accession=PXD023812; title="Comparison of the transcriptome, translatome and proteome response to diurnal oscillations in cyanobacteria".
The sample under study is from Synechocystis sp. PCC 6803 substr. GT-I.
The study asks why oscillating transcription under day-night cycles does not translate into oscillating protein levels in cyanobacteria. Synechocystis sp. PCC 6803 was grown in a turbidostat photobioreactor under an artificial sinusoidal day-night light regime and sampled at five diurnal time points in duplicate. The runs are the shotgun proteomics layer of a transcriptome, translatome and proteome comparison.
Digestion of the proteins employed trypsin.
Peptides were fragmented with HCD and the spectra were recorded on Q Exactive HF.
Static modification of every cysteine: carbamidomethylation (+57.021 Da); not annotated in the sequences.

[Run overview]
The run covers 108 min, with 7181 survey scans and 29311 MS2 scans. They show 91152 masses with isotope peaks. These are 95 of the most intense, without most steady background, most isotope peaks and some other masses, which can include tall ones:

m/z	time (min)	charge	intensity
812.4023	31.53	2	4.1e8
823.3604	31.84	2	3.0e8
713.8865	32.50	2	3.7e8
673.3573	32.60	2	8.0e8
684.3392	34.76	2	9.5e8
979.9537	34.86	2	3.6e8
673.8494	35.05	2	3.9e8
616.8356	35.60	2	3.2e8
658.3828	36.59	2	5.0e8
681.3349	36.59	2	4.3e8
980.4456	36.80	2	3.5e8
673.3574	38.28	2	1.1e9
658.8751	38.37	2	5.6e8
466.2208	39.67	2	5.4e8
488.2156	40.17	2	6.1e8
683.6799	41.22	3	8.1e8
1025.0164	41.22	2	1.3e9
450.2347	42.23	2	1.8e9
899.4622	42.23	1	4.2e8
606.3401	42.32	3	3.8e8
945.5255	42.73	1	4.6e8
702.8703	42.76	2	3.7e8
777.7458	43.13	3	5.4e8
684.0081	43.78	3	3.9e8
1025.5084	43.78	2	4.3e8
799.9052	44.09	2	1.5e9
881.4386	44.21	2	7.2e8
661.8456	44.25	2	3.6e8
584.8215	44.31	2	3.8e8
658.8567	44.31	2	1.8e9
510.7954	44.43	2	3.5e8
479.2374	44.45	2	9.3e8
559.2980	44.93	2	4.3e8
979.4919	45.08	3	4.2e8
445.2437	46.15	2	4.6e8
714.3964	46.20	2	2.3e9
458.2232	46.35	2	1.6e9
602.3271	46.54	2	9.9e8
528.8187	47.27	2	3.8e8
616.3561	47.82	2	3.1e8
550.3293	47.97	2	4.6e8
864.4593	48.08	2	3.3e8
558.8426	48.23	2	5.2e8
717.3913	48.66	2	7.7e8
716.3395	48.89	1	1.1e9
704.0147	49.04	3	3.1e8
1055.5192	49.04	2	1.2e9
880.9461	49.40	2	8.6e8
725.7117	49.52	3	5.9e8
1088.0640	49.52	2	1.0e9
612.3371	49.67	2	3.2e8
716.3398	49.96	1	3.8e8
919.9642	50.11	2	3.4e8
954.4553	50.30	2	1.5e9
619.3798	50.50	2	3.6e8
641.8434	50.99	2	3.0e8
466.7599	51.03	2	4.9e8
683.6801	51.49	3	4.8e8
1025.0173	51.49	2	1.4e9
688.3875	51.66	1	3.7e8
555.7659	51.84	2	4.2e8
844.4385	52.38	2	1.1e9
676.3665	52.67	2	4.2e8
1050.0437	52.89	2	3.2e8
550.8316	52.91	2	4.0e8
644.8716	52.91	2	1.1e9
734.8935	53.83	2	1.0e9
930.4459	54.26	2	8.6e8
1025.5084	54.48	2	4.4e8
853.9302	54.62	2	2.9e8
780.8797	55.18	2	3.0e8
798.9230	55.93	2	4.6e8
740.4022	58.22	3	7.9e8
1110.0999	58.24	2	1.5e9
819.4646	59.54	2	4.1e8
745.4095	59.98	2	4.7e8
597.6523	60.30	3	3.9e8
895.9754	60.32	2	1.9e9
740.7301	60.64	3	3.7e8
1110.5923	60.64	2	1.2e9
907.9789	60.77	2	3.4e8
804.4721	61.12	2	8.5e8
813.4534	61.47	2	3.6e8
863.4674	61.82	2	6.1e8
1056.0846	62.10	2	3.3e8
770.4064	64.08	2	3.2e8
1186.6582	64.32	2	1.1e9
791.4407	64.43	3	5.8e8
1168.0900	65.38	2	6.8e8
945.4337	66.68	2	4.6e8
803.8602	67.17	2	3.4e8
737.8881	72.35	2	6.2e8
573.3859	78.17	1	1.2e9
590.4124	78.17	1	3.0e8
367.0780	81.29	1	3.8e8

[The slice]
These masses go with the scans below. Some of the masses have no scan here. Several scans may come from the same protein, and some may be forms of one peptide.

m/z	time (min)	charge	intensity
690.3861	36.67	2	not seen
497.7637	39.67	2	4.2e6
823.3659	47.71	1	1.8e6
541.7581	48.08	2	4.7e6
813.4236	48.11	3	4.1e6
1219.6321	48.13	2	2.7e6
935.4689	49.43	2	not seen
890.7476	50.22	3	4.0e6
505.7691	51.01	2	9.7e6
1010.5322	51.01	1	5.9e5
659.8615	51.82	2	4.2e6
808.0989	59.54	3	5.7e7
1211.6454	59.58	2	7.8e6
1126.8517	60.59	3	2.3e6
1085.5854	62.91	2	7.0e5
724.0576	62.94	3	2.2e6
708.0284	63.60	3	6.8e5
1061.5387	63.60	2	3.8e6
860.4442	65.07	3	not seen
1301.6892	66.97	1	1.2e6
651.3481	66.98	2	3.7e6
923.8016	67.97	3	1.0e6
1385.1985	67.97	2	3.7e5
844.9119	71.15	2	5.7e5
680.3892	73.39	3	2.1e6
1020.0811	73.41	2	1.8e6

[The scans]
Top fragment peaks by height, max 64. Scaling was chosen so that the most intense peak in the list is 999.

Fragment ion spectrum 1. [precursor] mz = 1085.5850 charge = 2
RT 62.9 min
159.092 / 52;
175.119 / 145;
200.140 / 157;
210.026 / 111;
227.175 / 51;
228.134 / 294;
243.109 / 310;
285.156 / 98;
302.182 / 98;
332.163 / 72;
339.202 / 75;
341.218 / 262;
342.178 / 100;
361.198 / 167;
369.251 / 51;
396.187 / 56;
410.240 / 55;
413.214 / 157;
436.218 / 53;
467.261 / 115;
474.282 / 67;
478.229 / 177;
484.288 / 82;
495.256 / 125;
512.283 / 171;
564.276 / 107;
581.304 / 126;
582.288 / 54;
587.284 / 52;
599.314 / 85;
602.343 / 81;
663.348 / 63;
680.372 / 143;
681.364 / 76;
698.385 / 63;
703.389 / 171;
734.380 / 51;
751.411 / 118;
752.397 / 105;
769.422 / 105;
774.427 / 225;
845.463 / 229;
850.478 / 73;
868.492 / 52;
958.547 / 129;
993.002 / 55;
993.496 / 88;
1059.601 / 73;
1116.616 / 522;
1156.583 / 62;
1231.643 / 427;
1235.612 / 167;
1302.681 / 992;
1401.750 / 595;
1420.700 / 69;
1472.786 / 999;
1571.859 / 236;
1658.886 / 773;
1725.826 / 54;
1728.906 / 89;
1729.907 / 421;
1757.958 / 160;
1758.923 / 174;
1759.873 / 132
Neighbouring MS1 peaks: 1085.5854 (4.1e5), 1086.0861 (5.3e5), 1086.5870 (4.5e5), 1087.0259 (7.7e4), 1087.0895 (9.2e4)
Candidate: GLNQVSVAVADGTLAATQIWR, 0.99
Source protein: Slr0600 protein (slr0600, P74746)
Fragment matches:
Imm-W: 159.092
y(1)+: 175.119
internal LN-CO: 200.140
internal LN: 228.134
internal NQ: 243.109
b(3)+: 285.156
internal VAVA: 341.218
internal NQV: 342.178
y(2)+: 361.198
b(4)-NH3+: 396.187
b(4)+: 413.214
y(3)+: 474.282
a(5)+: 484.288
b(5)-NH3+: 495.256
b(5)+: 512.283
b(6)-H2O+: 581.304
b(6)-NH3+: 582.288
b(6)+: 599.314
y(4)+: 602.343
b(7)-H2O+: 680.372
b(7)-NH3+: 681.364
b(7)+: 698.385
y(5)+: 703.389
b(8)-H2O+: 751.411
b(8)-NH3+: 752.397
b(8)+: 769.422
y(6)+: 774.427
y(7)+: 845.463
b(9)-H2O+: 850.478
b(9)+: 868.492
y(8)+: 958.547
y(9)+: 1059.601
y(10)+: 1116.616
y(11)+: 1231.643
y(12)+: 1302.681
y(13)+: 1401.750
y(14)+: 1472.786
y(15)+: 1571.859
y(16)+: 1658.886
y(17)+: 1757.958

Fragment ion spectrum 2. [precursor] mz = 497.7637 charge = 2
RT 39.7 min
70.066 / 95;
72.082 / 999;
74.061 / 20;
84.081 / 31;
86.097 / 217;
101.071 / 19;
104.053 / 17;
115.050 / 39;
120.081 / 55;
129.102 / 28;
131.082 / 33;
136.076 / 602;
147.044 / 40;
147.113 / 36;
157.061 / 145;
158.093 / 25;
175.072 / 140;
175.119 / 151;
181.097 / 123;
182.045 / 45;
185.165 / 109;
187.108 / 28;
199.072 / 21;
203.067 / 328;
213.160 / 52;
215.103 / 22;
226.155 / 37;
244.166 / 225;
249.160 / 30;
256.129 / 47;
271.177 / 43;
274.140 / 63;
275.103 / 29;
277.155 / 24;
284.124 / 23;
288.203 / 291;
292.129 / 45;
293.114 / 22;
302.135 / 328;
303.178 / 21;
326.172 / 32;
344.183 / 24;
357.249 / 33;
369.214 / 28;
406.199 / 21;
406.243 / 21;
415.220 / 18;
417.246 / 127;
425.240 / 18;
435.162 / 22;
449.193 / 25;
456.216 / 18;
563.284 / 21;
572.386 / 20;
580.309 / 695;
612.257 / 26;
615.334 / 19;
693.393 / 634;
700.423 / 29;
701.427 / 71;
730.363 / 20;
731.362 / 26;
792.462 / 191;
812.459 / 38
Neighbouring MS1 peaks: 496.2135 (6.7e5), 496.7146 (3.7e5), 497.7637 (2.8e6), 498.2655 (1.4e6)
Candidate: SDVLYELR, 0.99
Source protein: RuBisCO accumulation factor 1 (raf1, Q55875)
Fragment matches:
Imm-V: 72.082
Imm-L/I: 86.097
Imm-Y: 136.076
y(1)-NH3+: 158.093
a(2)+: 175.072
y(1)+: 175.119
internal VL-CO: 185.165
internal DV-CO: 187.108
b(2)+: 203.067
internal VL: 213.160
internal DV: 215.103
internal LY-CO: 249.160
y(2)-NH3+: 271.177
a(3)+: 274.140
internal YE-H2O: 275.103
internal LY: 277.155
b(3)-H2O+: 284.124
y(2)+: 288.203
internal YE: 293.114
b(3)+: 302.135
internal LYE: 406.199
b(4)+: 415.220
y(3)+: 417.246
y(4)-NH3+: 563.284
y(4)+: 580.309
y(5)+: 693.393
y(6)+: 792.462

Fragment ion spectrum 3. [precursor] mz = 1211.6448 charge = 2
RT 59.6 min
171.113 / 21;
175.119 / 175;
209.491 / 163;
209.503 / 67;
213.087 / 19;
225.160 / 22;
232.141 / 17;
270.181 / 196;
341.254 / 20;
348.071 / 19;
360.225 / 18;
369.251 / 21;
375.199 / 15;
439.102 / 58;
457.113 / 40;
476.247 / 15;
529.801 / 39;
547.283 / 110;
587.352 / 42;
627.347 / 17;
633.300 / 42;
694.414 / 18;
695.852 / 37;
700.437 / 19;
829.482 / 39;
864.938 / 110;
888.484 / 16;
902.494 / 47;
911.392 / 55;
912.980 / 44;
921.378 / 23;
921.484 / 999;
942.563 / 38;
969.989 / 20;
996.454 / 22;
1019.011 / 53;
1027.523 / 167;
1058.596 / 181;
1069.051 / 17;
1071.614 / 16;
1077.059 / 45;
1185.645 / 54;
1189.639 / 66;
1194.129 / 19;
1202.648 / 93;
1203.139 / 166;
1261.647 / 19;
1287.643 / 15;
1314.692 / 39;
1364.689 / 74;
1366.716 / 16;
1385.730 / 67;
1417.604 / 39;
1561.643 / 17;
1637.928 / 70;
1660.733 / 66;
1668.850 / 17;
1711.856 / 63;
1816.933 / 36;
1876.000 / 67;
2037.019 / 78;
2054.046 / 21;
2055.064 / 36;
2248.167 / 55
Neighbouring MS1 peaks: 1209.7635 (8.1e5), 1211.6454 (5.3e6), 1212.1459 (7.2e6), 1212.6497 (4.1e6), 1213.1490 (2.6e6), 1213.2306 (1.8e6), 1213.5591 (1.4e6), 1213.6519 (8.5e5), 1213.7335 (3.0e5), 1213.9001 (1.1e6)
Candidate: GLVVPDLPLEESDRLLEATAER, 0.99
Source protein: Tryptophan synthase alpha chain (trpA, P77960)
Fragment matches:
b(2)+: 171.113
y(1)+: 175.119
internal PD: 213.087
b(3)+: 270.181
a(4)+: 341.254
b(4)+: 369.251
y(3)+: 375.199
y(4)+: 476.247
y(5)+: 547.283
b(7)+: 694.414
y(15)++: 864.938
y(8)+: 902.494
y(16)++: 921.484
y(17)-H2O++: 969.989
y(18)-NH3++: 1019.011
y(18)++: 1027.523
y(9)+: 1058.596
y(19)++: 1077.059
parent-H2O++: 1202.648
parent-NH3++: 1203.139
b(13)+: 1364.689
y(15)-NH3+: 1711.856
b(17)+: 1876.000
y(18)-NH3+: 2037.019
y(18)+: 2054.046
y(18)+ isotope: 2055.064
b(21)+: 2248.167

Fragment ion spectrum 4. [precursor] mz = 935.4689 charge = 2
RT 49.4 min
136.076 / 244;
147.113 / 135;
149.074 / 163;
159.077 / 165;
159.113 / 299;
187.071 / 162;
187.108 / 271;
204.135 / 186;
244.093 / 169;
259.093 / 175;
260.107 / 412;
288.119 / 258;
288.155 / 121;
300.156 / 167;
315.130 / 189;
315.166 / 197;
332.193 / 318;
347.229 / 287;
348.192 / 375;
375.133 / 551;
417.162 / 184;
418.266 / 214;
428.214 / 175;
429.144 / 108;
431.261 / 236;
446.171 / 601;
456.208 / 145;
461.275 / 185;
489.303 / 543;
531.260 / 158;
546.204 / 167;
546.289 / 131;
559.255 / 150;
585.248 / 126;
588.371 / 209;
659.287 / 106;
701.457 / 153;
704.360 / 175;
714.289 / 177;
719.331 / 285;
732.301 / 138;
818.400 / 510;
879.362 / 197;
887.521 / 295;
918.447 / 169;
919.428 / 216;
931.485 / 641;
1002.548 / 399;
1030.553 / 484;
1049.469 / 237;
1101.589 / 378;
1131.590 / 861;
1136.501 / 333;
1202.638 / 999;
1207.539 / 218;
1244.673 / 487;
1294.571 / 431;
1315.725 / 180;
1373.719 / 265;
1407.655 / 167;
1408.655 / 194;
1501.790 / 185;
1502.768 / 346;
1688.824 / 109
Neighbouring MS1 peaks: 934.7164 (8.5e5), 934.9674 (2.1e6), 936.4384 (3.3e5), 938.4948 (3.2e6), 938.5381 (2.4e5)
Candidate: LAYLLSASGLCPSSSEGR at M+2, 0.90
Source protein: Tyrosine--tRNA ligase (tyrS, P73141)
Fragment matches:
Imm-Y: 136.076
b(3)+: 348.192
b(4)+: 461.275
y(7)+: 719.331
y(8)+: 879.362
y(10)+: 1049.469
b(11)-H2O+: 1131.590
y(11)+: 1136.501
y(12)+: 1207.539
y(13)+: 1294.571
y(14)+: 1407.655
y(14)+ isotope: 1408.655

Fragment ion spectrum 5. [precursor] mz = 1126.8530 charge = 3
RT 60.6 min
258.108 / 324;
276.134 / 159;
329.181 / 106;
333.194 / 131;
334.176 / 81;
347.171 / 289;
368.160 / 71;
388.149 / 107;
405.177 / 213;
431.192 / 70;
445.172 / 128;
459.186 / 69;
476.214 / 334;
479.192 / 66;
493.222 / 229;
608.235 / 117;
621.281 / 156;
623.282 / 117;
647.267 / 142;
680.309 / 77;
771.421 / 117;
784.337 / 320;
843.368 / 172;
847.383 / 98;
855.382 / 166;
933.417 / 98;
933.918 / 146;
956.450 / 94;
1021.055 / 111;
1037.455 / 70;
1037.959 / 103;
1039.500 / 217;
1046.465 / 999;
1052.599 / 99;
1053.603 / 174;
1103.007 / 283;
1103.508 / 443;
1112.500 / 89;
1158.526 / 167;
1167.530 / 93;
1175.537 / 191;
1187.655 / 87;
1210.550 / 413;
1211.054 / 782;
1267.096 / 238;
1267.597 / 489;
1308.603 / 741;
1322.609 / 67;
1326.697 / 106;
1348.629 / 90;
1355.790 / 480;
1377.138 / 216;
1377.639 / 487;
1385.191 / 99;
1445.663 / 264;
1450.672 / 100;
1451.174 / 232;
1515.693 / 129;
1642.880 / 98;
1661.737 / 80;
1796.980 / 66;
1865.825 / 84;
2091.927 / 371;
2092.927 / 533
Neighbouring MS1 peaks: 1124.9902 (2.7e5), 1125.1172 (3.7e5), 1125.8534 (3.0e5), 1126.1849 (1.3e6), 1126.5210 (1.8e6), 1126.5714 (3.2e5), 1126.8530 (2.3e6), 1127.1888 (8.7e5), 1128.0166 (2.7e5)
Candidate: AFQEFGYLSQLPEGFTDHPGDALAYQCWK at M+3, 0.98
Source protein: RuBisCO accumulation factor 1 (raf1, Q55875)
Fragment matches:
internal QE: 258.108
internal FQ: 276.134
internal LSQ: 329.181
y(2)+: 333.194
internal GYL: 334.176
b(3)+: 347.171
internal FGY: 368.160
internal FQE: 405.177
internal PEGF: 431.192
b(4)-NH3+: 459.186
b(4)+: 476.214
y(3)+: 493.222
y(4)+: 621.281
b(5)+: 623.282
internal PEGFTD: 647.267
b(6)+: 680.309
y(5)+: 784.337
b(7)+: 843.368
y(6)+: 855.382
y(16)++: 933.417
y(16)++ isotope: 933.918
b(8)+: 956.450
y(18)-H2O++: 1037.455
y(18)-NH3++: 1037.959
y(8)+: 1039.500
y(18)++: 1046.465
y(19)++: 1103.007
y(19)++ isotope: 1103.508
y(20)-NH3++: 1158.526
y(21)++: 1210.550
y(21)++ isotope: 1211.054
y(22)++: 1267.096
b(11)-NH3+: 1267.597
y(11)+: 1308.603
y(23)++: 1348.629
y(24)++: 1377.138
y(24)++ isotope: 1377.639
y(12)+: 1445.663
y(25)++: 1450.672
y(25)++ isotope: 1451.174
y(14)+: 1661.737
y(16)+: 1865.825
y(18)+: 2091.927
y(18)+ isotope: 2092.927

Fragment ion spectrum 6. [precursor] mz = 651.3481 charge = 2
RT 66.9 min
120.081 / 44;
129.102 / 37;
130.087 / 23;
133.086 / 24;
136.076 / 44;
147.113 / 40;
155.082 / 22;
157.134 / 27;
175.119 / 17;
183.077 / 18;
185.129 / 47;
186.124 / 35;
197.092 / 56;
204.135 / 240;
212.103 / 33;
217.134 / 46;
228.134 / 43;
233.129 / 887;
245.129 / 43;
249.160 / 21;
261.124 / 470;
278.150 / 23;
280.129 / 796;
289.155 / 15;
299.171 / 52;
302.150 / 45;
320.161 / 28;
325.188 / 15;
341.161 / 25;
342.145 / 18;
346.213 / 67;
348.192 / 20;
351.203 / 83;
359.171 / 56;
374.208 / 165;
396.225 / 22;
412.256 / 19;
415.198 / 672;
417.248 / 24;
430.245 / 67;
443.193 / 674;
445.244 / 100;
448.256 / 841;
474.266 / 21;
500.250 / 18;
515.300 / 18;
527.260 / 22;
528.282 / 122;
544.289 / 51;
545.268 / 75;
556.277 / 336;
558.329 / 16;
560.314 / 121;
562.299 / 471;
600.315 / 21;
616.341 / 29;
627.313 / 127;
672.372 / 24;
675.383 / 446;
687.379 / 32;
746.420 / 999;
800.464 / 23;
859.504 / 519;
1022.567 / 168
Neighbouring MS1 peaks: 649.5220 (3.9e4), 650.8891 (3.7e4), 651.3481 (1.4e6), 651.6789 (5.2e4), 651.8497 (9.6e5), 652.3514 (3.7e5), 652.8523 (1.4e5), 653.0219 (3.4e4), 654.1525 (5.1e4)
Candidate: (-17.03)-QAPYLAINPFGK, 0.99
Source protein: Glutathione S-transferase (gst, Q55139)
Fragment matches:
Imm-F: 120.081
y(1)-H2O+: 129.102
y(1)-NH3+: 130.087
Imm-Y: 136.076
y(1)+: 147.113
a(2)+: 155.082
internal LA-CO: 157.134
b(2)+: 183.077
internal LA: 185.129
y(2)-H2O+: 186.124
y(2)+: 204.135
internal NP: 212.103
internal PF-CO: 217.134
internal IN: 228.134
internal PY-CO: 233.129
internal PF: 245.129
internal PY: 261.124
b(3)+: 280.129
internal AIN: 299.171
internal PFG: 302.150
internal INP: 325.188
internal YLA: 348.192
y(3)+: 351.203
internal NPF: 359.171
internal PYL: 374.208
internal AINP: 396.225
internal LAIN: 412.256
a(4)+: 415.198
y(4)-H2O+: 430.245
b(4)+: 443.193
internal APYL: 445.244
y(4)+: 448.256
a(5)+: 528.282
y(5)-NH3+: 545.268
b(5)+: 556.277
internal PYLAI: 558.329
y(10)++: 560.314
y(5)+: 562.299
b(6)+: 627.313
internal PYLAIN: 672.372
y(6)+: 675.383
y(7)+: 746.420
y(8)+: 859.504
y(9)+: 1022.567

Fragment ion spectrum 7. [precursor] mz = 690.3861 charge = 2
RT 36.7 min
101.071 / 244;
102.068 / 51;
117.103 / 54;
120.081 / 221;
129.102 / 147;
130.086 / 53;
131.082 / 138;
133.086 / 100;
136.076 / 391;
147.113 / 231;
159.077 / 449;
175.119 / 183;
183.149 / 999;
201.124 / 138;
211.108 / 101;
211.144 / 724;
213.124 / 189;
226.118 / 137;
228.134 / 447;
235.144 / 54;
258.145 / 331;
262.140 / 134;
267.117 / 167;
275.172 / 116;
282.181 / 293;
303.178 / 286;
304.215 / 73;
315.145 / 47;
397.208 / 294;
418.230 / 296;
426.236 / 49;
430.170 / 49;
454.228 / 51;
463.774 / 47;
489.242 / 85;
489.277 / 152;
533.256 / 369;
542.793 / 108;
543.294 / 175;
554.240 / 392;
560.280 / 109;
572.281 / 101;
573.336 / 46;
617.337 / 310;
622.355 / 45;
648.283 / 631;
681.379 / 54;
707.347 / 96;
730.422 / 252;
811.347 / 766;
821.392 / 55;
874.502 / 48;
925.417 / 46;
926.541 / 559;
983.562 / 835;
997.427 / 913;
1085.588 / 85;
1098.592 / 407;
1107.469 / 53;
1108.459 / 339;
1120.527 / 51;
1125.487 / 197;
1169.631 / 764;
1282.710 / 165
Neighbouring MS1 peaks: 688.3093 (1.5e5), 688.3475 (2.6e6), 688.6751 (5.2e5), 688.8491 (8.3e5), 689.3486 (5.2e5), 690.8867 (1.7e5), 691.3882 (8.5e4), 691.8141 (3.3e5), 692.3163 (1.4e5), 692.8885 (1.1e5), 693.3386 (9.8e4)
Candidate: PLADGPVIQAAATR, 0.99
Source protein: Tryptophan synthase alpha chain (trpA, P77960)
Fragment matches:
Imm-Q: 101.071
y(1)+: 175.119
a(2)+: 183.149
b(2)+: 211.144
b(3)+: 282.181
b(4)+: 397.208
a(5)+: 426.236
b(5)+: 454.228
y(9)++: 463.774
y(5)+: 489.277
y(6)+: 617.337
parent-H2O++: 681.379
y(7)+: 730.422
y(9)+: 926.541
y(10)+: 983.562
y(11)+: 1098.592
y(12)+: 1169.631
y(13)+: 1282.710

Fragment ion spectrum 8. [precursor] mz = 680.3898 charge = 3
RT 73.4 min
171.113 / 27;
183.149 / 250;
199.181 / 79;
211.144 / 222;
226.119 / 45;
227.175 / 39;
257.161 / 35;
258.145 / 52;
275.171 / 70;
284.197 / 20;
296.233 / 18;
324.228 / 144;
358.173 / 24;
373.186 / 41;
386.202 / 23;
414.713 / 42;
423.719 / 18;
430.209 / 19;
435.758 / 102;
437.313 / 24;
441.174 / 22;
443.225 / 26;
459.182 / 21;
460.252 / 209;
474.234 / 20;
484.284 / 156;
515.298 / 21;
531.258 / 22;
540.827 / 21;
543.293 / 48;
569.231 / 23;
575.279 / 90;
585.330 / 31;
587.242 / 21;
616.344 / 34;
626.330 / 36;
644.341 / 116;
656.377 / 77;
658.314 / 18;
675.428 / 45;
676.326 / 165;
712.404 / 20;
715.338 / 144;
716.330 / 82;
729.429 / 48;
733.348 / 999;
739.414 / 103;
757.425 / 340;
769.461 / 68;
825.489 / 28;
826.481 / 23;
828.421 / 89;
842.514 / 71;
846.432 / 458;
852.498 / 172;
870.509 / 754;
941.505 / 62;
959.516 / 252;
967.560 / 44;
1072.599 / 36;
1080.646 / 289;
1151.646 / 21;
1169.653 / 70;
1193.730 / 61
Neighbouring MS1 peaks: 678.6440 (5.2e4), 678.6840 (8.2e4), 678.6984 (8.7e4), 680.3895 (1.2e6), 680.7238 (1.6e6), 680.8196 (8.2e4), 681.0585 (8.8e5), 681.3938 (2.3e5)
Candidate: TPQFGLLLPILLGTDGQQK, 0.99
Source protein: Tyrosine--tRNA ligase (tyrS, P73141)
Fragment matches:
a(2)+: 171.113
internal LP-CO: 183.149
internal LL-CO: 199.181
internal LP: 211.144
internal PQ: 226.119
internal LL: 227.175
y(2)-H2O+: 257.161
y(2)-NH3+: 258.145
y(2)+: 275.171
internal GLL: 284.197
internal LLP: 324.228
y(7)-H2O++: 358.173
internal PQF: 373.186
y(3)-NH3+: 386.202
y(8)-H2O++: 414.713
y(8)++: 423.719
internal PQFG: 430.209
internal LLLP: 437.313
y(4)-NH3+: 443.225
y(4)+: 460.252
b(4)+: 474.234
b(5)+: 531.258
internal PQFGL: 543.293
y(5)+: 575.279
y(11)++: 585.330
a(6)+: 616.344
b(6)-H2O+: 626.330
b(6)+: 644.341
internal PQFGLL: 656.377
y(6)-H2O+: 658.314
y(6)+: 676.326
y(7)-H2O+: 715.338
a(7)+: 729.429
y(7)+: 733.348
b(7)-H2O+: 739.414
b(7)+: 757.425
y(8)-H2O+: 828.421
a(8)+: 842.514
y(8)+: 846.432
b(8)-H2O+: 852.498
b(8)+: 870.509
y(9)-H2O+: 941.505
y(9)+: 959.516
b(9)+: 967.560
y(10)+: 1072.599
b(10)+: 1080.646
y(11)-H2O+: 1151.646
y(11)+: 1169.653
b(11)+: 1193.730

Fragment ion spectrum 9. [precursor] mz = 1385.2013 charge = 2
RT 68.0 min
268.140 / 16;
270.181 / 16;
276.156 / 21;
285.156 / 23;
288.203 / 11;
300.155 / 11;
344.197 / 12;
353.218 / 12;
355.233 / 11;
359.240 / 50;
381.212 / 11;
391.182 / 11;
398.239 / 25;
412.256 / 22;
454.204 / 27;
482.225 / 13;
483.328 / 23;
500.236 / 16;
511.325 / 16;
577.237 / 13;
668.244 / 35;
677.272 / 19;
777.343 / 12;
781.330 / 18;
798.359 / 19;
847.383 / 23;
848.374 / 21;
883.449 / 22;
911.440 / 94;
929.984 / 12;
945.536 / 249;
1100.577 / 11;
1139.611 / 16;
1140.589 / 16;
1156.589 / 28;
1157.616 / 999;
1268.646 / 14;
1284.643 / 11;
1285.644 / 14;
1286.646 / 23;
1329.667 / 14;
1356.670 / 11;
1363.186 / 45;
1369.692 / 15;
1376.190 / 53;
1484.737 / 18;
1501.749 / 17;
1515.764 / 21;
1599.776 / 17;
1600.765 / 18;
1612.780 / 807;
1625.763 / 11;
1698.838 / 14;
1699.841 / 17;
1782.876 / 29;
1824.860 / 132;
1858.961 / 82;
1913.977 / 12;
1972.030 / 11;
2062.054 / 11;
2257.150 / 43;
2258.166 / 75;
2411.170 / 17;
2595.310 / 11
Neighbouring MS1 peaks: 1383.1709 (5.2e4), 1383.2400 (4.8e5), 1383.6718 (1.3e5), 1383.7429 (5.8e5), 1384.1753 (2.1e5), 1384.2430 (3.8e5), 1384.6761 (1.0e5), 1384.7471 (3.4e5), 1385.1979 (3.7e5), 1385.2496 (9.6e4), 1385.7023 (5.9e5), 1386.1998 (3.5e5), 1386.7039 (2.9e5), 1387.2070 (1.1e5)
Candidate: (-17.03)-QRGECALIPFLTAGDPDLATTAEALR, 0.90
Source protein: Tryptophan synthase alpha chain (trpA, P77960)
Fragment matches:
b(2)+: 268.140
y(2)+: 288.203
internal DLA: 300.155
y(3)+: 359.240
b(4)+: 454.204
b(6)-NH3+: 668.244
b(7)-NH3+: 781.330
b(7)+: 798.359
a(8)+: 883.449
b(8)+: 911.440
y(18)++: 929.984
y(9)+: 945.536
y(11)-H2O+: 1139.611
y(11)-NH3+: 1140.589
y(11)+: 1157.616
b(11)+: 1268.646
y(13)+: 1329.667
b(12)+: 1369.692
parent-H2O++: 1376.190
y(15)+: 1501.749
b(15)+: 1612.780
b(17)+: 1824.860
y(18)+: 1858.961
y(19)+: 1972.030
b(23)+: 2411.170

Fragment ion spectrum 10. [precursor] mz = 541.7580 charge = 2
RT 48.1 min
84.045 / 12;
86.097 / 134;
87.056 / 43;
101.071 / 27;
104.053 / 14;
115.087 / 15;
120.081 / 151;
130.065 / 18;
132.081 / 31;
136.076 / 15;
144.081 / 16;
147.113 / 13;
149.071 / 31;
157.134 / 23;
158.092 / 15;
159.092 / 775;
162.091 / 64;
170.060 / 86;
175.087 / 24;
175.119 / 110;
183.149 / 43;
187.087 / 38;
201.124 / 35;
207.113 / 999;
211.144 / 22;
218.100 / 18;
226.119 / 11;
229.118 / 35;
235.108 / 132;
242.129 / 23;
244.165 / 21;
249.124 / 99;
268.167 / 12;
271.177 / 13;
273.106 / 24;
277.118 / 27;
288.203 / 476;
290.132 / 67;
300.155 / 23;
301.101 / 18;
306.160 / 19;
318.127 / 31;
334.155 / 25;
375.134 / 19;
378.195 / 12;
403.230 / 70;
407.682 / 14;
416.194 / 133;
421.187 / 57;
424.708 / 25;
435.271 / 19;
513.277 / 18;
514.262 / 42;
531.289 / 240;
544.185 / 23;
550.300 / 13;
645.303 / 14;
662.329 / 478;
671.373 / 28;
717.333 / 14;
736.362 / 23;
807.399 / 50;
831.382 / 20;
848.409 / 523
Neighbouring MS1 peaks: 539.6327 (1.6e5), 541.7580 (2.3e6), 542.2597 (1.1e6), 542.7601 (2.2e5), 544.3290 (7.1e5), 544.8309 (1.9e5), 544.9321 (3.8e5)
Candidate: SFWMQDLR, 0.99
Source protein: Slr0600 protein (slr0600, P74746)
Fragment matches:
Imm-Q-NH3: 84.045
Imm-L/I: 86.097
Imm-Q: 101.071
Imm-M: 104.053
Imm-F: 120.081
y(1)-NH3+: 158.092
Imm-W: 159.092
y(1)+: 175.119
internal DL-CO: 201.124
a(2)+: 207.113
internal DL: 229.118
b(2)+: 235.108
y(2)-NH3+: 271.177
y(2)+: 288.203
internal WM-CO: 290.132
internal FW-CO: 306.160
internal WM: 318.127
internal FW: 334.155
internal MQD: 375.134
y(3)+: 403.230
y(6)-NH3++: 416.194
b(3)+: 421.187
y(6)++: 424.708
y(4)-H2O+: 513.277
y(4)-NH3+: 514.262
y(4)+: 531.289
y(5)-NH3+: 645.303
y(5)+: 662.329
y(6)-NH3+: 831.382
y(6)+: 848.409

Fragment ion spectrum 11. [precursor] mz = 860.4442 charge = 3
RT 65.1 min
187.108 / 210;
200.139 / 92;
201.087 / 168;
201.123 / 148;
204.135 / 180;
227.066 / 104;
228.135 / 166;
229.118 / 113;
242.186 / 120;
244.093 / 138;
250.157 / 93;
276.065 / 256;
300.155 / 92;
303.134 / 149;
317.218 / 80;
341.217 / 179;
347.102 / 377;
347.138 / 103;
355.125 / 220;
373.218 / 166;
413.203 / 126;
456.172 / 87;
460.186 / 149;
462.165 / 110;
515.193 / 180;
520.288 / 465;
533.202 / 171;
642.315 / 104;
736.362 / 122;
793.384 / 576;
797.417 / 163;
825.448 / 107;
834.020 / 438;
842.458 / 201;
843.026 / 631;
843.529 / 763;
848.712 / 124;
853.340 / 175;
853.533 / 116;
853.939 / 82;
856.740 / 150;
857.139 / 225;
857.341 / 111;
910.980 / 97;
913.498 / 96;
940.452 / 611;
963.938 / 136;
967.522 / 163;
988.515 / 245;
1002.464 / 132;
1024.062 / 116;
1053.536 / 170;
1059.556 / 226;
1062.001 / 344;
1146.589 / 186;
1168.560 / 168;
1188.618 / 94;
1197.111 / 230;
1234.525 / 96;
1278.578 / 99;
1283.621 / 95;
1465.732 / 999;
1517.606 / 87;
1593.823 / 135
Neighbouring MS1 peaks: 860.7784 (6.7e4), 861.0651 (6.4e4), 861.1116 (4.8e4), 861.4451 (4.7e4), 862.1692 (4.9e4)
Candidate: SVCDAILNLKPSLDIFGTDFPTR, 0.99
Source protein: UDP-glucose 4-epimerase (galE, P72903)
Fragment matches:
b(2)+: 187.108
internal DAI: 300.155
internal ILN: 341.217
internal CDA: 347.102
b(3)+: 347.138
y(3)+: 373.218
internal PSLD: 413.203
internal CDAI: 460.186
b(4)+: 462.165
b(5)-H2O+: 515.193
y(4)+: 520.288
b(5)+: 533.202
y(6)+: 736.362
y(7)+: 793.384
y(14)++: 797.417
y(16)++: 910.980
y(8)+: 940.452
y(17)++: 967.522
y(18)++: 1024.062
y(9)+: 1053.536
y(10)+: 1168.560
y(21)++: 1197.111
y(13)+: 1465.732
y(14)+: 1593.823

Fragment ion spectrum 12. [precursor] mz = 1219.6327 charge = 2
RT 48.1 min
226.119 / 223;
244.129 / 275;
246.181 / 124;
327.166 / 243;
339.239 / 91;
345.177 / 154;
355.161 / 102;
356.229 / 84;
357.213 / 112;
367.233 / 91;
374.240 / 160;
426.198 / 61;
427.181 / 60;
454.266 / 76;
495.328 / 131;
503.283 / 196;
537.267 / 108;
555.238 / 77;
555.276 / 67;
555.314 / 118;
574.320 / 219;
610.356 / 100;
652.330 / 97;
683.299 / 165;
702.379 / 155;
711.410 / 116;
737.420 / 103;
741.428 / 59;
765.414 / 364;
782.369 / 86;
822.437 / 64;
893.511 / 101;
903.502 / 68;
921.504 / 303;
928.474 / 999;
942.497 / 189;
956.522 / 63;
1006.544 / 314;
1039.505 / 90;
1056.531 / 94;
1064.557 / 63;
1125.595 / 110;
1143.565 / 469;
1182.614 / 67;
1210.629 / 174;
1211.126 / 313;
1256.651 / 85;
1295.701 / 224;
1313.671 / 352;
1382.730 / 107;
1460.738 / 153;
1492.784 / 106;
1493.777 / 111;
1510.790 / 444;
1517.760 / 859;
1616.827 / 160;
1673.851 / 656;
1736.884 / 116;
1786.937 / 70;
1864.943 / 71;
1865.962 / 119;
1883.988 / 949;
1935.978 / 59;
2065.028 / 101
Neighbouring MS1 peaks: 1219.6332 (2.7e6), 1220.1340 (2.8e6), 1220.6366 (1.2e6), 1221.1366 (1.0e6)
Candidate: (-17.03)-QVTDKPIGVGFGISQPEQAEQVK, 0.99
Source protein: Tryptophan synthase alpha chain (trpA, P77960)
Fragment matches:
internal QP: 226.119
internal DK: 244.129
y(2)+: 246.181
internal TDK-H2O: 327.166
internal KPI: 339.239
internal TDK: 345.177
internal QPE: 355.161
y(3)-H2O+: 356.229
y(3)-NH3+: 357.213
internal PIGV: 367.233
y(3)+: 374.240
internal PEQA: 426.198
b(4)+: 427.181
internal DKPI: 454.266
y(4)+: 503.283
b(5)-H2O+: 537.267
internal PEQAE: 555.238
b(5)+: 555.276
y(5)+: 574.320
b(6)+: 652.330
internal PEQAEQ: 683.299
y(6)+: 702.379
a(7)+: 737.420
b(7)+: 765.414
b(8)+: 822.437
a(9)+: 893.511
b(9)-H2O+: 903.502
b(9)+: 921.504
y(8)+: 928.474
y(18)++: 942.497
y(19)++: 1006.544
y(9)-NH3+: 1039.505
y(9)+: 1056.531
b(11)+: 1125.595
y(10)+: 1143.565
b(12)+: 1182.614
parent-H2O++: 1210.629
parent-NH3++: 1211.126
y(11)+: 1256.651
b(13)+: 1295.701
y(12)+: 1313.671
b(14)+: 1382.730
y(13)+: 1460.738
b(15)-H2O+: 1492.784
b(15)-NH3+: 1493.777
b(15)+: 1510.790
y(14)+: 1517.760
y(15)+: 1616.827
y(16)+: 1673.851
b(17)+: 1736.884
y(17)+: 1786.937
b(18)+: 1864.943
y(18)-H2O+: 1865.962
y(18)+: 1883.988
b(19)+: 1935.978
b(20)+: 2065.028

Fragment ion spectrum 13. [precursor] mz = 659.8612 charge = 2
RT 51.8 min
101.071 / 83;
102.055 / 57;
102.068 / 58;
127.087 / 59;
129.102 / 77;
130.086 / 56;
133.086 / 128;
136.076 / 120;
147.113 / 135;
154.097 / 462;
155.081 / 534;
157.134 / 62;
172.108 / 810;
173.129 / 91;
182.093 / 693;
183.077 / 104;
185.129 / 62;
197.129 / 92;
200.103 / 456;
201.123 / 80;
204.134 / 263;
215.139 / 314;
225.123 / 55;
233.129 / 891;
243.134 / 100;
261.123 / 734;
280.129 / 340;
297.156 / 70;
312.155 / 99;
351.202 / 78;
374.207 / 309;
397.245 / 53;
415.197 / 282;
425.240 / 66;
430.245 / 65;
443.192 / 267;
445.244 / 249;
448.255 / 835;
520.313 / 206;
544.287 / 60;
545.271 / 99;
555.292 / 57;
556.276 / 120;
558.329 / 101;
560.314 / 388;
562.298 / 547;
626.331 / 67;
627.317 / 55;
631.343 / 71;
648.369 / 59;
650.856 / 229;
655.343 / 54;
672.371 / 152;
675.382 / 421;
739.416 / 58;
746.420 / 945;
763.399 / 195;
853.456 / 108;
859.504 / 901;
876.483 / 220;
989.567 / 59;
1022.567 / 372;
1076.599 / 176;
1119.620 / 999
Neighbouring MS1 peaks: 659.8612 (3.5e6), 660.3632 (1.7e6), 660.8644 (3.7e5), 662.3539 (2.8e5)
Compared with scan 6, the neutral mass is about 17.03 Da heavier. The peaks in common include scan 6's y(3)+, y(4)+, y(5)+, y(6)+, y(7)+, y(8)+, y(9)+ and y(10)++. Moved by the same mass: scan 6's b(2)+ to 200.103, b(3)+ to 297.156.
Candidate: QAPYLAINPFGK, 0.99
Source protein: Glutathione S-transferase (gst, Q55139)
Fragment matches:
a(1)+: 101.071
y(1)-H2O+: 129.102
y(1)-NH3+: 130.086
Imm-Y: 136.076
y(1)+: 147.113
internal LA-CO: 157.134
a(2)+: 172.108
b(2)-H2O+: 182.093
b(2)-NH3+: 183.077
internal LA: 185.129
b(2)+: 200.103
y(2)+: 204.134
internal PY-CO: 233.129
internal PY: 261.123
b(3)-NH3+: 280.129
b(3)+: 297.156
y(3)+: 351.202
internal PYL: 374.207
y(4)-H2O+: 430.245
b(4)-NH3+: 443.192
internal APYL: 445.244
y(4)+: 448.255
y(5)-NH3+: 545.271
b(5)-H2O+: 555.292
b(5)-NH3+: 556.276
internal PYLAI: 558.329
y(10)++: 560.314
y(5)+: 562.298
b(6)-H2O+: 626.331
b(6)-NH3+: 627.317
parent-H2O++: 650.856
internal PYLAIN: 672.371
y(6)+: 675.382
b(7)-H2O+: 739.416
y(7)+: 746.420
b(8)-H2O+: 853.456
y(8)+: 859.504
y(9)+: 1022.567
y(10)+: 1119.620
Looks chimeric with: ELSLLDQPYIK (2+, m/z 659.87): b(2)+ 243.134, y(4)+ 520.313, y(5)+ 648.369, y(6)+ 763.399, y(7)+ 876.483, y(8)+ 989.567, y(9)+ 1076.599

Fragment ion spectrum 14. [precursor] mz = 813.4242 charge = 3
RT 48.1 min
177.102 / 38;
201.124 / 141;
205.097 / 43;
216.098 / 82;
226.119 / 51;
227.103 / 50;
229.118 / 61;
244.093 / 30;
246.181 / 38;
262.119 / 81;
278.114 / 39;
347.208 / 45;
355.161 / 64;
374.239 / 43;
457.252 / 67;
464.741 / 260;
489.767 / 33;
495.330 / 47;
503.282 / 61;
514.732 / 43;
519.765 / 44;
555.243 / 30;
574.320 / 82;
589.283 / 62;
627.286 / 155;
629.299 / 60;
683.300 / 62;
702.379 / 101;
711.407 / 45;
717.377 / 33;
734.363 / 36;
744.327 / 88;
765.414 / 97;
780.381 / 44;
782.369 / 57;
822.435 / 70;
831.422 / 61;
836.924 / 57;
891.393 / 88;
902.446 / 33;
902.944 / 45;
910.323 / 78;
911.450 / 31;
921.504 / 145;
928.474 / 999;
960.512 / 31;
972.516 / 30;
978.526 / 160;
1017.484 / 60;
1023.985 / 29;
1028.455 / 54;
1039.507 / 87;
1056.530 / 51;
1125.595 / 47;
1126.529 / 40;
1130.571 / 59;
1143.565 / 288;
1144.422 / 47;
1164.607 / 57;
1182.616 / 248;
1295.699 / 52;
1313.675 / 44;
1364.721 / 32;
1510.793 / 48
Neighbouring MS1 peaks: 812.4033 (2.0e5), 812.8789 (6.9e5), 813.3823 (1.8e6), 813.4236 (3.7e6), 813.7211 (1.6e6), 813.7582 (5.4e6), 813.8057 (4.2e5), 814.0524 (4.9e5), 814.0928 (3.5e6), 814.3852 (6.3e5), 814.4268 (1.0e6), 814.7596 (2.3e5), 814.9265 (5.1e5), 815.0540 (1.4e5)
The same neutral mass as scan 12, at another charge and at about the same time. Shared peaks include that scan's y(3)+, y(4)+, y(5)+, y(6)+, y(8)+, y(9)+, y(10)+ and y(12)+.
Candidate: (-17.03)-QVTDKPIGVGFGISQPEQAEQVK, 0.99
Source protein: Tryptophan synthase alpha chain (trpA, P77960)
Fragment matches:
internal GF-CO: 177.102
internal VT: 201.124
internal GF: 205.097
internal SQ: 216.098
internal QP: 226.119
internal PE: 227.103
y(2)+: 246.181
internal GFG: 262.119
internal QPE: 355.161
y(3)+: 374.239
y(8)++: 464.741
b(10)++: 489.767
y(4)+: 503.282
y(9)-H2O++: 519.765
internal PEQAE: 555.243
y(5)+: 574.320
internal PEQAEQ: 683.300
y(6)+: 702.379
b(7)+: 765.414
b(8)+: 822.435
y(7)+: 831.422
y(8)-NH3+: 911.450
b(9)+: 921.504
y(8)+: 928.474
b(10)-H2O+: 960.512
b(10)+: 978.526
y(9)-NH3+: 1039.507
y(9)+: 1056.530
b(11)+: 1125.595
y(10)-NH3+: 1126.529
y(10)+: 1143.565
b(12)-H2O+: 1164.607
b(12)+: 1182.616
b(13)+: 1295.699
y(12)+: 1313.675
b(14)-H2O+: 1364.721
b(15)+: 1510.793

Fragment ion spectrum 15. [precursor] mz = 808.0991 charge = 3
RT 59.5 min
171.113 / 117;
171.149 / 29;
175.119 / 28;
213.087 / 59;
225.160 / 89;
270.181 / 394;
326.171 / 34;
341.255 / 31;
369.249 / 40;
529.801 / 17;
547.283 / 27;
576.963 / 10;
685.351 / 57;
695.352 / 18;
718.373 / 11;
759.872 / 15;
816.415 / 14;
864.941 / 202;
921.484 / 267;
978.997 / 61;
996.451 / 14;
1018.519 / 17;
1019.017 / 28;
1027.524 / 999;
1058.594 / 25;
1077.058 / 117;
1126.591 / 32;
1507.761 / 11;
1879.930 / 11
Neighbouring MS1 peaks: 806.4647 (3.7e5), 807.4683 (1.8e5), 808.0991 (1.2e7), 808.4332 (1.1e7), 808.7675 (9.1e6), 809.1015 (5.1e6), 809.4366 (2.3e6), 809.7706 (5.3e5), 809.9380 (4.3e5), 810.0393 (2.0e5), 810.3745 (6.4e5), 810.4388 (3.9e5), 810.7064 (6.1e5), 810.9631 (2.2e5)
Same neutral mass as scan 3, in a different charge state and at about the same time. The peaks in common include that scan's b(4)+, y(1)+, y(5)+, y(9)+, y(15)++, y(16)++, y(18)++ and y(19)++.
Candidate: GLVVPDLPLEESDRLLEATAER, 0.99
Source protein: Tryptophan synthase alpha chain (trpA, P77960)
Fragment matches:
b(2)+: 171.113
y(1)+: 175.119
internal PD: 213.087
b(3)+: 270.181
internal PDL: 326.171
a(4)+: 341.255
b(4)+: 369.249
y(9)++: 529.801
y(5)+: 547.283
y(12)++: 695.352
y(19)+++: 718.373
y(13)++: 759.872
y(14)++: 816.415
y(15)++: 864.941
y(16)++: 921.484
y(17)++: 978.997
y(18)-H2O++: 1018.519
y(18)-NH3++: 1019.017
y(18)++: 1027.524
y(9)+: 1058.594
y(19)++: 1077.058
y(20)++: 1126.591

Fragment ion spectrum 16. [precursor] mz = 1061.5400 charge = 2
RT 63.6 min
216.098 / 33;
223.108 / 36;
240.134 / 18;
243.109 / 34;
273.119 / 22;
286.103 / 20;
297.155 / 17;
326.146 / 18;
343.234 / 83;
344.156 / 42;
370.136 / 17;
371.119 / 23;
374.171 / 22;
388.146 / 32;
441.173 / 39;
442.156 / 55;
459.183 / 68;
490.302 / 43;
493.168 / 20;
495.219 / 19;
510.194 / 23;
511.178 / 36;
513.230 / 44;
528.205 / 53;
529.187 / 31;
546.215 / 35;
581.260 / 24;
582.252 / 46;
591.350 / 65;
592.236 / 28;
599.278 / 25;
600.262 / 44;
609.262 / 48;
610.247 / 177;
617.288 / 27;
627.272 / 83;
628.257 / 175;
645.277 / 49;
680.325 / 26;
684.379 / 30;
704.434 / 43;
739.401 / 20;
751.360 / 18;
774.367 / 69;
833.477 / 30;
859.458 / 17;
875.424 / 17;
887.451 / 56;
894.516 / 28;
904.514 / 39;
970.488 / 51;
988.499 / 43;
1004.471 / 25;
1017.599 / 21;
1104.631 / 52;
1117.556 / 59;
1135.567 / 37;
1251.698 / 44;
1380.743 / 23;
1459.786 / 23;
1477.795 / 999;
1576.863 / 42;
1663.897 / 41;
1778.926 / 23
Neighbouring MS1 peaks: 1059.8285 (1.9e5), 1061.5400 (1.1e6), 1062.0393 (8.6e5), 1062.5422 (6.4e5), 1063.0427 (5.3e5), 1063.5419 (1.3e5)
Candidate: AGNTDSVPEFSLAEITFPVK, 0.99
Source protein: Tyrosine--tRNA ligase (tyrS, P73141)
Fragment matches:
internal NT: 216.098
b(3)+: 243.109
internal GNT: 273.119
b(4)-H2O+: 326.146
y(3)+: 343.234
b(4)+: 344.156
internal PEF: 374.171
internal GNTD: 388.146
b(5)-H2O+: 441.173
b(5)-NH3+: 442.156
b(5)+: 459.183
y(4)+: 490.302
b(6)-H2O+: 528.205
b(6)-NH3+: 529.187
b(6)+: 546.215
y(5)+: 591.350
b(7)-H2O+: 627.272
b(7)-NH3+: 628.257
y(6)+: 704.434
y(13)++: 739.401
y(7)+: 833.477
y(8)+: 904.514
y(18)-H2O++: 988.499
y(9)+: 1017.599
y(10)+: 1104.631
y(11)+: 1251.698
y(12)+: 1380.743
y(13)-H2O+: 1459.786
y(13)+: 1477.795
y(14)+: 1576.863
y(15)+: 1663.897
y(16)+: 1778.926

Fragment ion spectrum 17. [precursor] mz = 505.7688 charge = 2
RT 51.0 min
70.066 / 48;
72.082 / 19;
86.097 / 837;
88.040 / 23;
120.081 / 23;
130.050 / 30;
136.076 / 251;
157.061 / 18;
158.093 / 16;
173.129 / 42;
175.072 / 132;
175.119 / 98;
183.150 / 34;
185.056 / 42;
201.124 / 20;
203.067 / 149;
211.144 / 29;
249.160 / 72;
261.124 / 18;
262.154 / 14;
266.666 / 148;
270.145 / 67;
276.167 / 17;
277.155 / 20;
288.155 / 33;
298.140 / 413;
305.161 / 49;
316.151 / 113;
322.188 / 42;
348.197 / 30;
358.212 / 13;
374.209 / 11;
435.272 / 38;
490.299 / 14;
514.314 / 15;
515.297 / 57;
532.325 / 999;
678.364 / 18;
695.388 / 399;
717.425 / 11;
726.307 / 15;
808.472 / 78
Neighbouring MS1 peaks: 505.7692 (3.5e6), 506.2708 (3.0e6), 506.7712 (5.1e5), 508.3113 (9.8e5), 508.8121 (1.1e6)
Candidate: DSLYPIFR, 0.99
Source protein: Slr0600 protein (slr0600, P74746)
Fragment matches:
Imm-P: 70.066
Imm-L/I: 86.097
a(1)+: 88.040
Imm-F: 120.081
Imm-Y: 136.076
y(1)-NH3+: 158.093
internal SL-CO: 173.129
a(2)+: 175.072
y(1)+: 175.119
internal PI-CO: 183.150
b(2)-H2O+: 185.056
internal SL: 201.124
b(2)+: 203.067
internal PI: 211.144
internal LY-CO: 249.160
internal YP: 261.124
y(4)++: 266.666
internal LY: 277.155
a(3)+: 288.155
b(3)-H2O+: 298.140
y(2)-NH3+: 305.161
b(3)+: 316.151
y(2)+: 322.188
y(5)++: 348.197
internal PIF: 358.212
internal LYP: 374.209
y(3)+: 435.272
y(4)-H2O+: 514.314
y(4)-NH3+: 515.297
y(4)+: 532.325
y(5)-NH3+: 678.364
y(5)+: 695.388
y(6)+: 808.472

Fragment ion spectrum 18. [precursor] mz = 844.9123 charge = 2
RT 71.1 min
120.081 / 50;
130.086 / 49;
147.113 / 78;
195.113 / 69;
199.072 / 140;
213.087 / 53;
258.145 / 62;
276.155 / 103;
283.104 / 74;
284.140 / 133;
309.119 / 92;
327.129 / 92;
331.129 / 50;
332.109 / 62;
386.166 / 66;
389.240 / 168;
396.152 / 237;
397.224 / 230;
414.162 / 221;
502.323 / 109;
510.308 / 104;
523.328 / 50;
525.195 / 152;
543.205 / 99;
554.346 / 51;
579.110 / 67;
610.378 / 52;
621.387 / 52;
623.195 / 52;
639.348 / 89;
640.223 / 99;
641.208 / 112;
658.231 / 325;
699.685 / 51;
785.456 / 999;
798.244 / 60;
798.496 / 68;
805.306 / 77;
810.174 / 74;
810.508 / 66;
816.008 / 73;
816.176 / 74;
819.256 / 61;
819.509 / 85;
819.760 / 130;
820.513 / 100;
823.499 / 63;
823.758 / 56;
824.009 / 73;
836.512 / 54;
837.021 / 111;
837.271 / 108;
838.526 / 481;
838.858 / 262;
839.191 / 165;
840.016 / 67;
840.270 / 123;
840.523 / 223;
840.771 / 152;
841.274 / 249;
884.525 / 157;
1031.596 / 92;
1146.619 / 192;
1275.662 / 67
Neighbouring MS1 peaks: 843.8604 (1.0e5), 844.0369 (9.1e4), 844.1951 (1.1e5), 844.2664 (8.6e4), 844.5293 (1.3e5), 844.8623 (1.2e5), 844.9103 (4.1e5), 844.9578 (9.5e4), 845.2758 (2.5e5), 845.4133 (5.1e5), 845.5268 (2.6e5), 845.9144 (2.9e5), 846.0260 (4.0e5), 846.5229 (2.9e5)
Candidate: (-17.03)-QTNSEDFVPWLLEK, 0.99
Source protein: Slr0842 protein (slr0842, Q55427)
Fragment matches:
Imm-F: 120.081
y(1)-NH3+: 130.086
y(1)+: 147.113
b(2)+: 213.087
y(2)-H2O+: 258.145
y(2)+: 276.155
internal PW: 284.140
b(3)-H2O+: 309.119
b(3)+: 327.129
internal SED: 332.109
a(4)+: 386.166
y(3)+: 389.240
b(4)-H2O+: 396.152
internal PWL: 397.224
b(4)+: 414.162
y(4)+: 502.323
internal PWLL: 510.308
b(5)-H2O+: 525.195
b(5)+: 543.205
internal PWLLE: 639.348
b(6)-H2O+: 640.223
b(6)-NH3+: 641.208
b(6)+: 658.231
y(6)+: 785.456
b(7)+: 805.306
y(7)+: 884.525
y(8)+: 1031.596
y(9)+: 1146.619
y(10)+: 1275.662

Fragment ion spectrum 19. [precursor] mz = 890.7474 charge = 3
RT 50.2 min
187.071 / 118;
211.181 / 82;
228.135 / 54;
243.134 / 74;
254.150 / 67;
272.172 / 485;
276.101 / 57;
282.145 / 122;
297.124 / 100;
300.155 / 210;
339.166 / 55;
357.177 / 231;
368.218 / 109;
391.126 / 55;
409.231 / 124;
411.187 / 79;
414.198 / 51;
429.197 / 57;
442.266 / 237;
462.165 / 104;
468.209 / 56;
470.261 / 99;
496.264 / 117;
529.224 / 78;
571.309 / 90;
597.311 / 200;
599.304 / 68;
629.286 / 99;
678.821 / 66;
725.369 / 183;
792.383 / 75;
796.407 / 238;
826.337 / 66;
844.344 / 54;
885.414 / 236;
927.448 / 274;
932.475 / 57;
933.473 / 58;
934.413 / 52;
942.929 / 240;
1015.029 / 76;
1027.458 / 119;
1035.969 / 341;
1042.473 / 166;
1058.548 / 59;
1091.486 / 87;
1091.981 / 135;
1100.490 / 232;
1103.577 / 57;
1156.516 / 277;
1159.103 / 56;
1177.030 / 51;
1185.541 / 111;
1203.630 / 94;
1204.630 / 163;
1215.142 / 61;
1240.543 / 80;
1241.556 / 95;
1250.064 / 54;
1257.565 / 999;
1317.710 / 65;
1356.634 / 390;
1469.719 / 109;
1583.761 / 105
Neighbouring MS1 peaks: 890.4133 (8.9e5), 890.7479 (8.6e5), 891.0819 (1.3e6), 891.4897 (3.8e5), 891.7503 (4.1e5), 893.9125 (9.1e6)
Candidate: GIEGLEWDGENLVTNDMAQTSHPR at M+1, 0.99
Source protein: Slr0600 protein (slr0600, P74746)
Fragment matches:
internal EG: 187.071
internal NL: 228.135
internal IE: 243.134
y(2)+: 272.172
b(3)-H2O+: 282.145
b(3)+: 300.155
b(4)-H2O+: 339.166
b(4)+: 357.177
y(3)+: 409.231
internal GENL: 414.198
internal EGLE: 429.197
a(5)+: 442.266
internal TNDM: 462.165
b(5)+: 470.261
y(4)+: 496.264
a(6)+: 571.309
y(5)+: 597.311
b(6)+: 599.304
y(11)++: 629.286
y(12)++: 678.821
y(6)+: 725.369
y(14)++: 792.383
y(7)+: 796.407
y(16)++: 885.414
y(8)+: 927.448
y(17)-NH3++: 934.413
y(17)++: 942.929
y(18)-NH3++: 1027.458
y(18)++: 1035.969
y(9)+: 1042.473
y(19)-H2O++: 1091.486
y(19)-NH3++: 1091.981
y(19)++: 1100.490
y(10)+: 1156.516
y(21)-NH3++: 1177.030
y(21)++: 1185.541
y(11)-NH3+: 1240.543
y(22)-NH3++: 1241.556
y(22)++: 1250.064
y(11)+: 1257.565
y(12)+: 1356.634
y(13)+: 1469.719
y(14)+: 1583.761

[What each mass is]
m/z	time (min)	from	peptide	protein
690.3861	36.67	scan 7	PLADGPVIQAAATR	trpA
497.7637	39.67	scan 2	SDVLYELR	raf1
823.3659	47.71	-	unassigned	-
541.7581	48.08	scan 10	SFWMQDLR	Slr0600 protein (P74746)
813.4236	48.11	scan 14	(-17.03)-QVTDKPIGVGFGISQPEQAEQVK	trpA
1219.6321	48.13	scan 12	(-17.03)-QVTDKPIGVGFGISQPEQAEQVK	trpA
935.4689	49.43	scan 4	LAYLLSASGLCPSSSEGR at M+2	tyrS
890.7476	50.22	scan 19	GIEGLEWDGENLVTNDMAQTSHPR at M+1	Slr0600 protein (P74746)
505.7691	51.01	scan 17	DSLYPIFR	Slr0600 protein (P74746)
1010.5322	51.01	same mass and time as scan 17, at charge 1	DSLYPIFR	Slr0600 protein (P74746)
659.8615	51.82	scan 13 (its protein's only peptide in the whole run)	QAPYLAINPFGK	gst (rests on one peptide)
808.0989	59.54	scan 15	GLVVPDLPLEESDRLLEATAER	trpA
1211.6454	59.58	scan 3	GLVVPDLPLEESDRLLEATAER	trpA
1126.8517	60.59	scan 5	AFQEFGYLSQLPEGFTDHPGDALAYQCWK at M+3	raf1
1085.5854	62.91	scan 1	GLNQVSVAVADGTLAATQIWR	Slr0600 protein (P74746)
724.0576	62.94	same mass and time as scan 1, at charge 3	GLNQVSVAVADGTLAATQIWR	Slr0600 protein (P74746)
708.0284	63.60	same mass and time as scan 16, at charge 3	AGNTDSVPEFSLAEITFPVK	tyrS
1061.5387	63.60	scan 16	AGNTDSVPEFSLAEITFPVK	tyrS
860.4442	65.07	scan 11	SVCDAILNLKPSLDIFGTDFPTR	galE
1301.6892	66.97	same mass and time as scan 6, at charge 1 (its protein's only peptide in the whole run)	(-17.03)-QAPYLAINPFGK	gst (rests on one peptide)
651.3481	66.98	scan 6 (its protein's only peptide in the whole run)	(-17.03)-QAPYLAINPFGK	gst (rests on one peptide)
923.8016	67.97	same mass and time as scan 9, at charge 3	(-17.03)-QRGECALIPFLTAGDPDLATTAEALR	trpA
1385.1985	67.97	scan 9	(-17.03)-QRGECALIPFLTAGDPDLATTAEALR	trpA
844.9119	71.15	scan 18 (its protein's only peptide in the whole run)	(-17.03)-QTNSEDFVPWLLEK	Slr0842 protein (Q55427) (rests on one peptide)
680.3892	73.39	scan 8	TPQFGLLLPILLGTDGQQK	tyrS
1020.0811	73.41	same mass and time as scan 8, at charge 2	TPQFGLLLPILLGTDGQQK	tyrS

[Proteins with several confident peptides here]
- Scans 1, 10, 17 and 19: 4 peptides of Slr0600 protein (slr0600, P74746). These scans cover residues 51-58, 112-119, 260-283 and 293-313 of its 326 residues.
- Scans 2 and 5: 2 peptides of RuBisCO accumulation factor 1 (raf1, Q55875). These scans cover residues 92-99 and 129-157 of its 358 residues.
- Scans 3, 7, 9, 12, 14 and 15: 4 peptides of Tryptophan synthase alpha chain (trpA, P77960). These scans cover residues 13-38, 57-70, 124-145 and 201-223 of its 264 residues.
- Scans 4, 8 and 16: 3 peptides of Tyrosine--tRNA ligase (tyrS, P73141). These scans cover residues 218-236 and 322-359 of its 404 residues.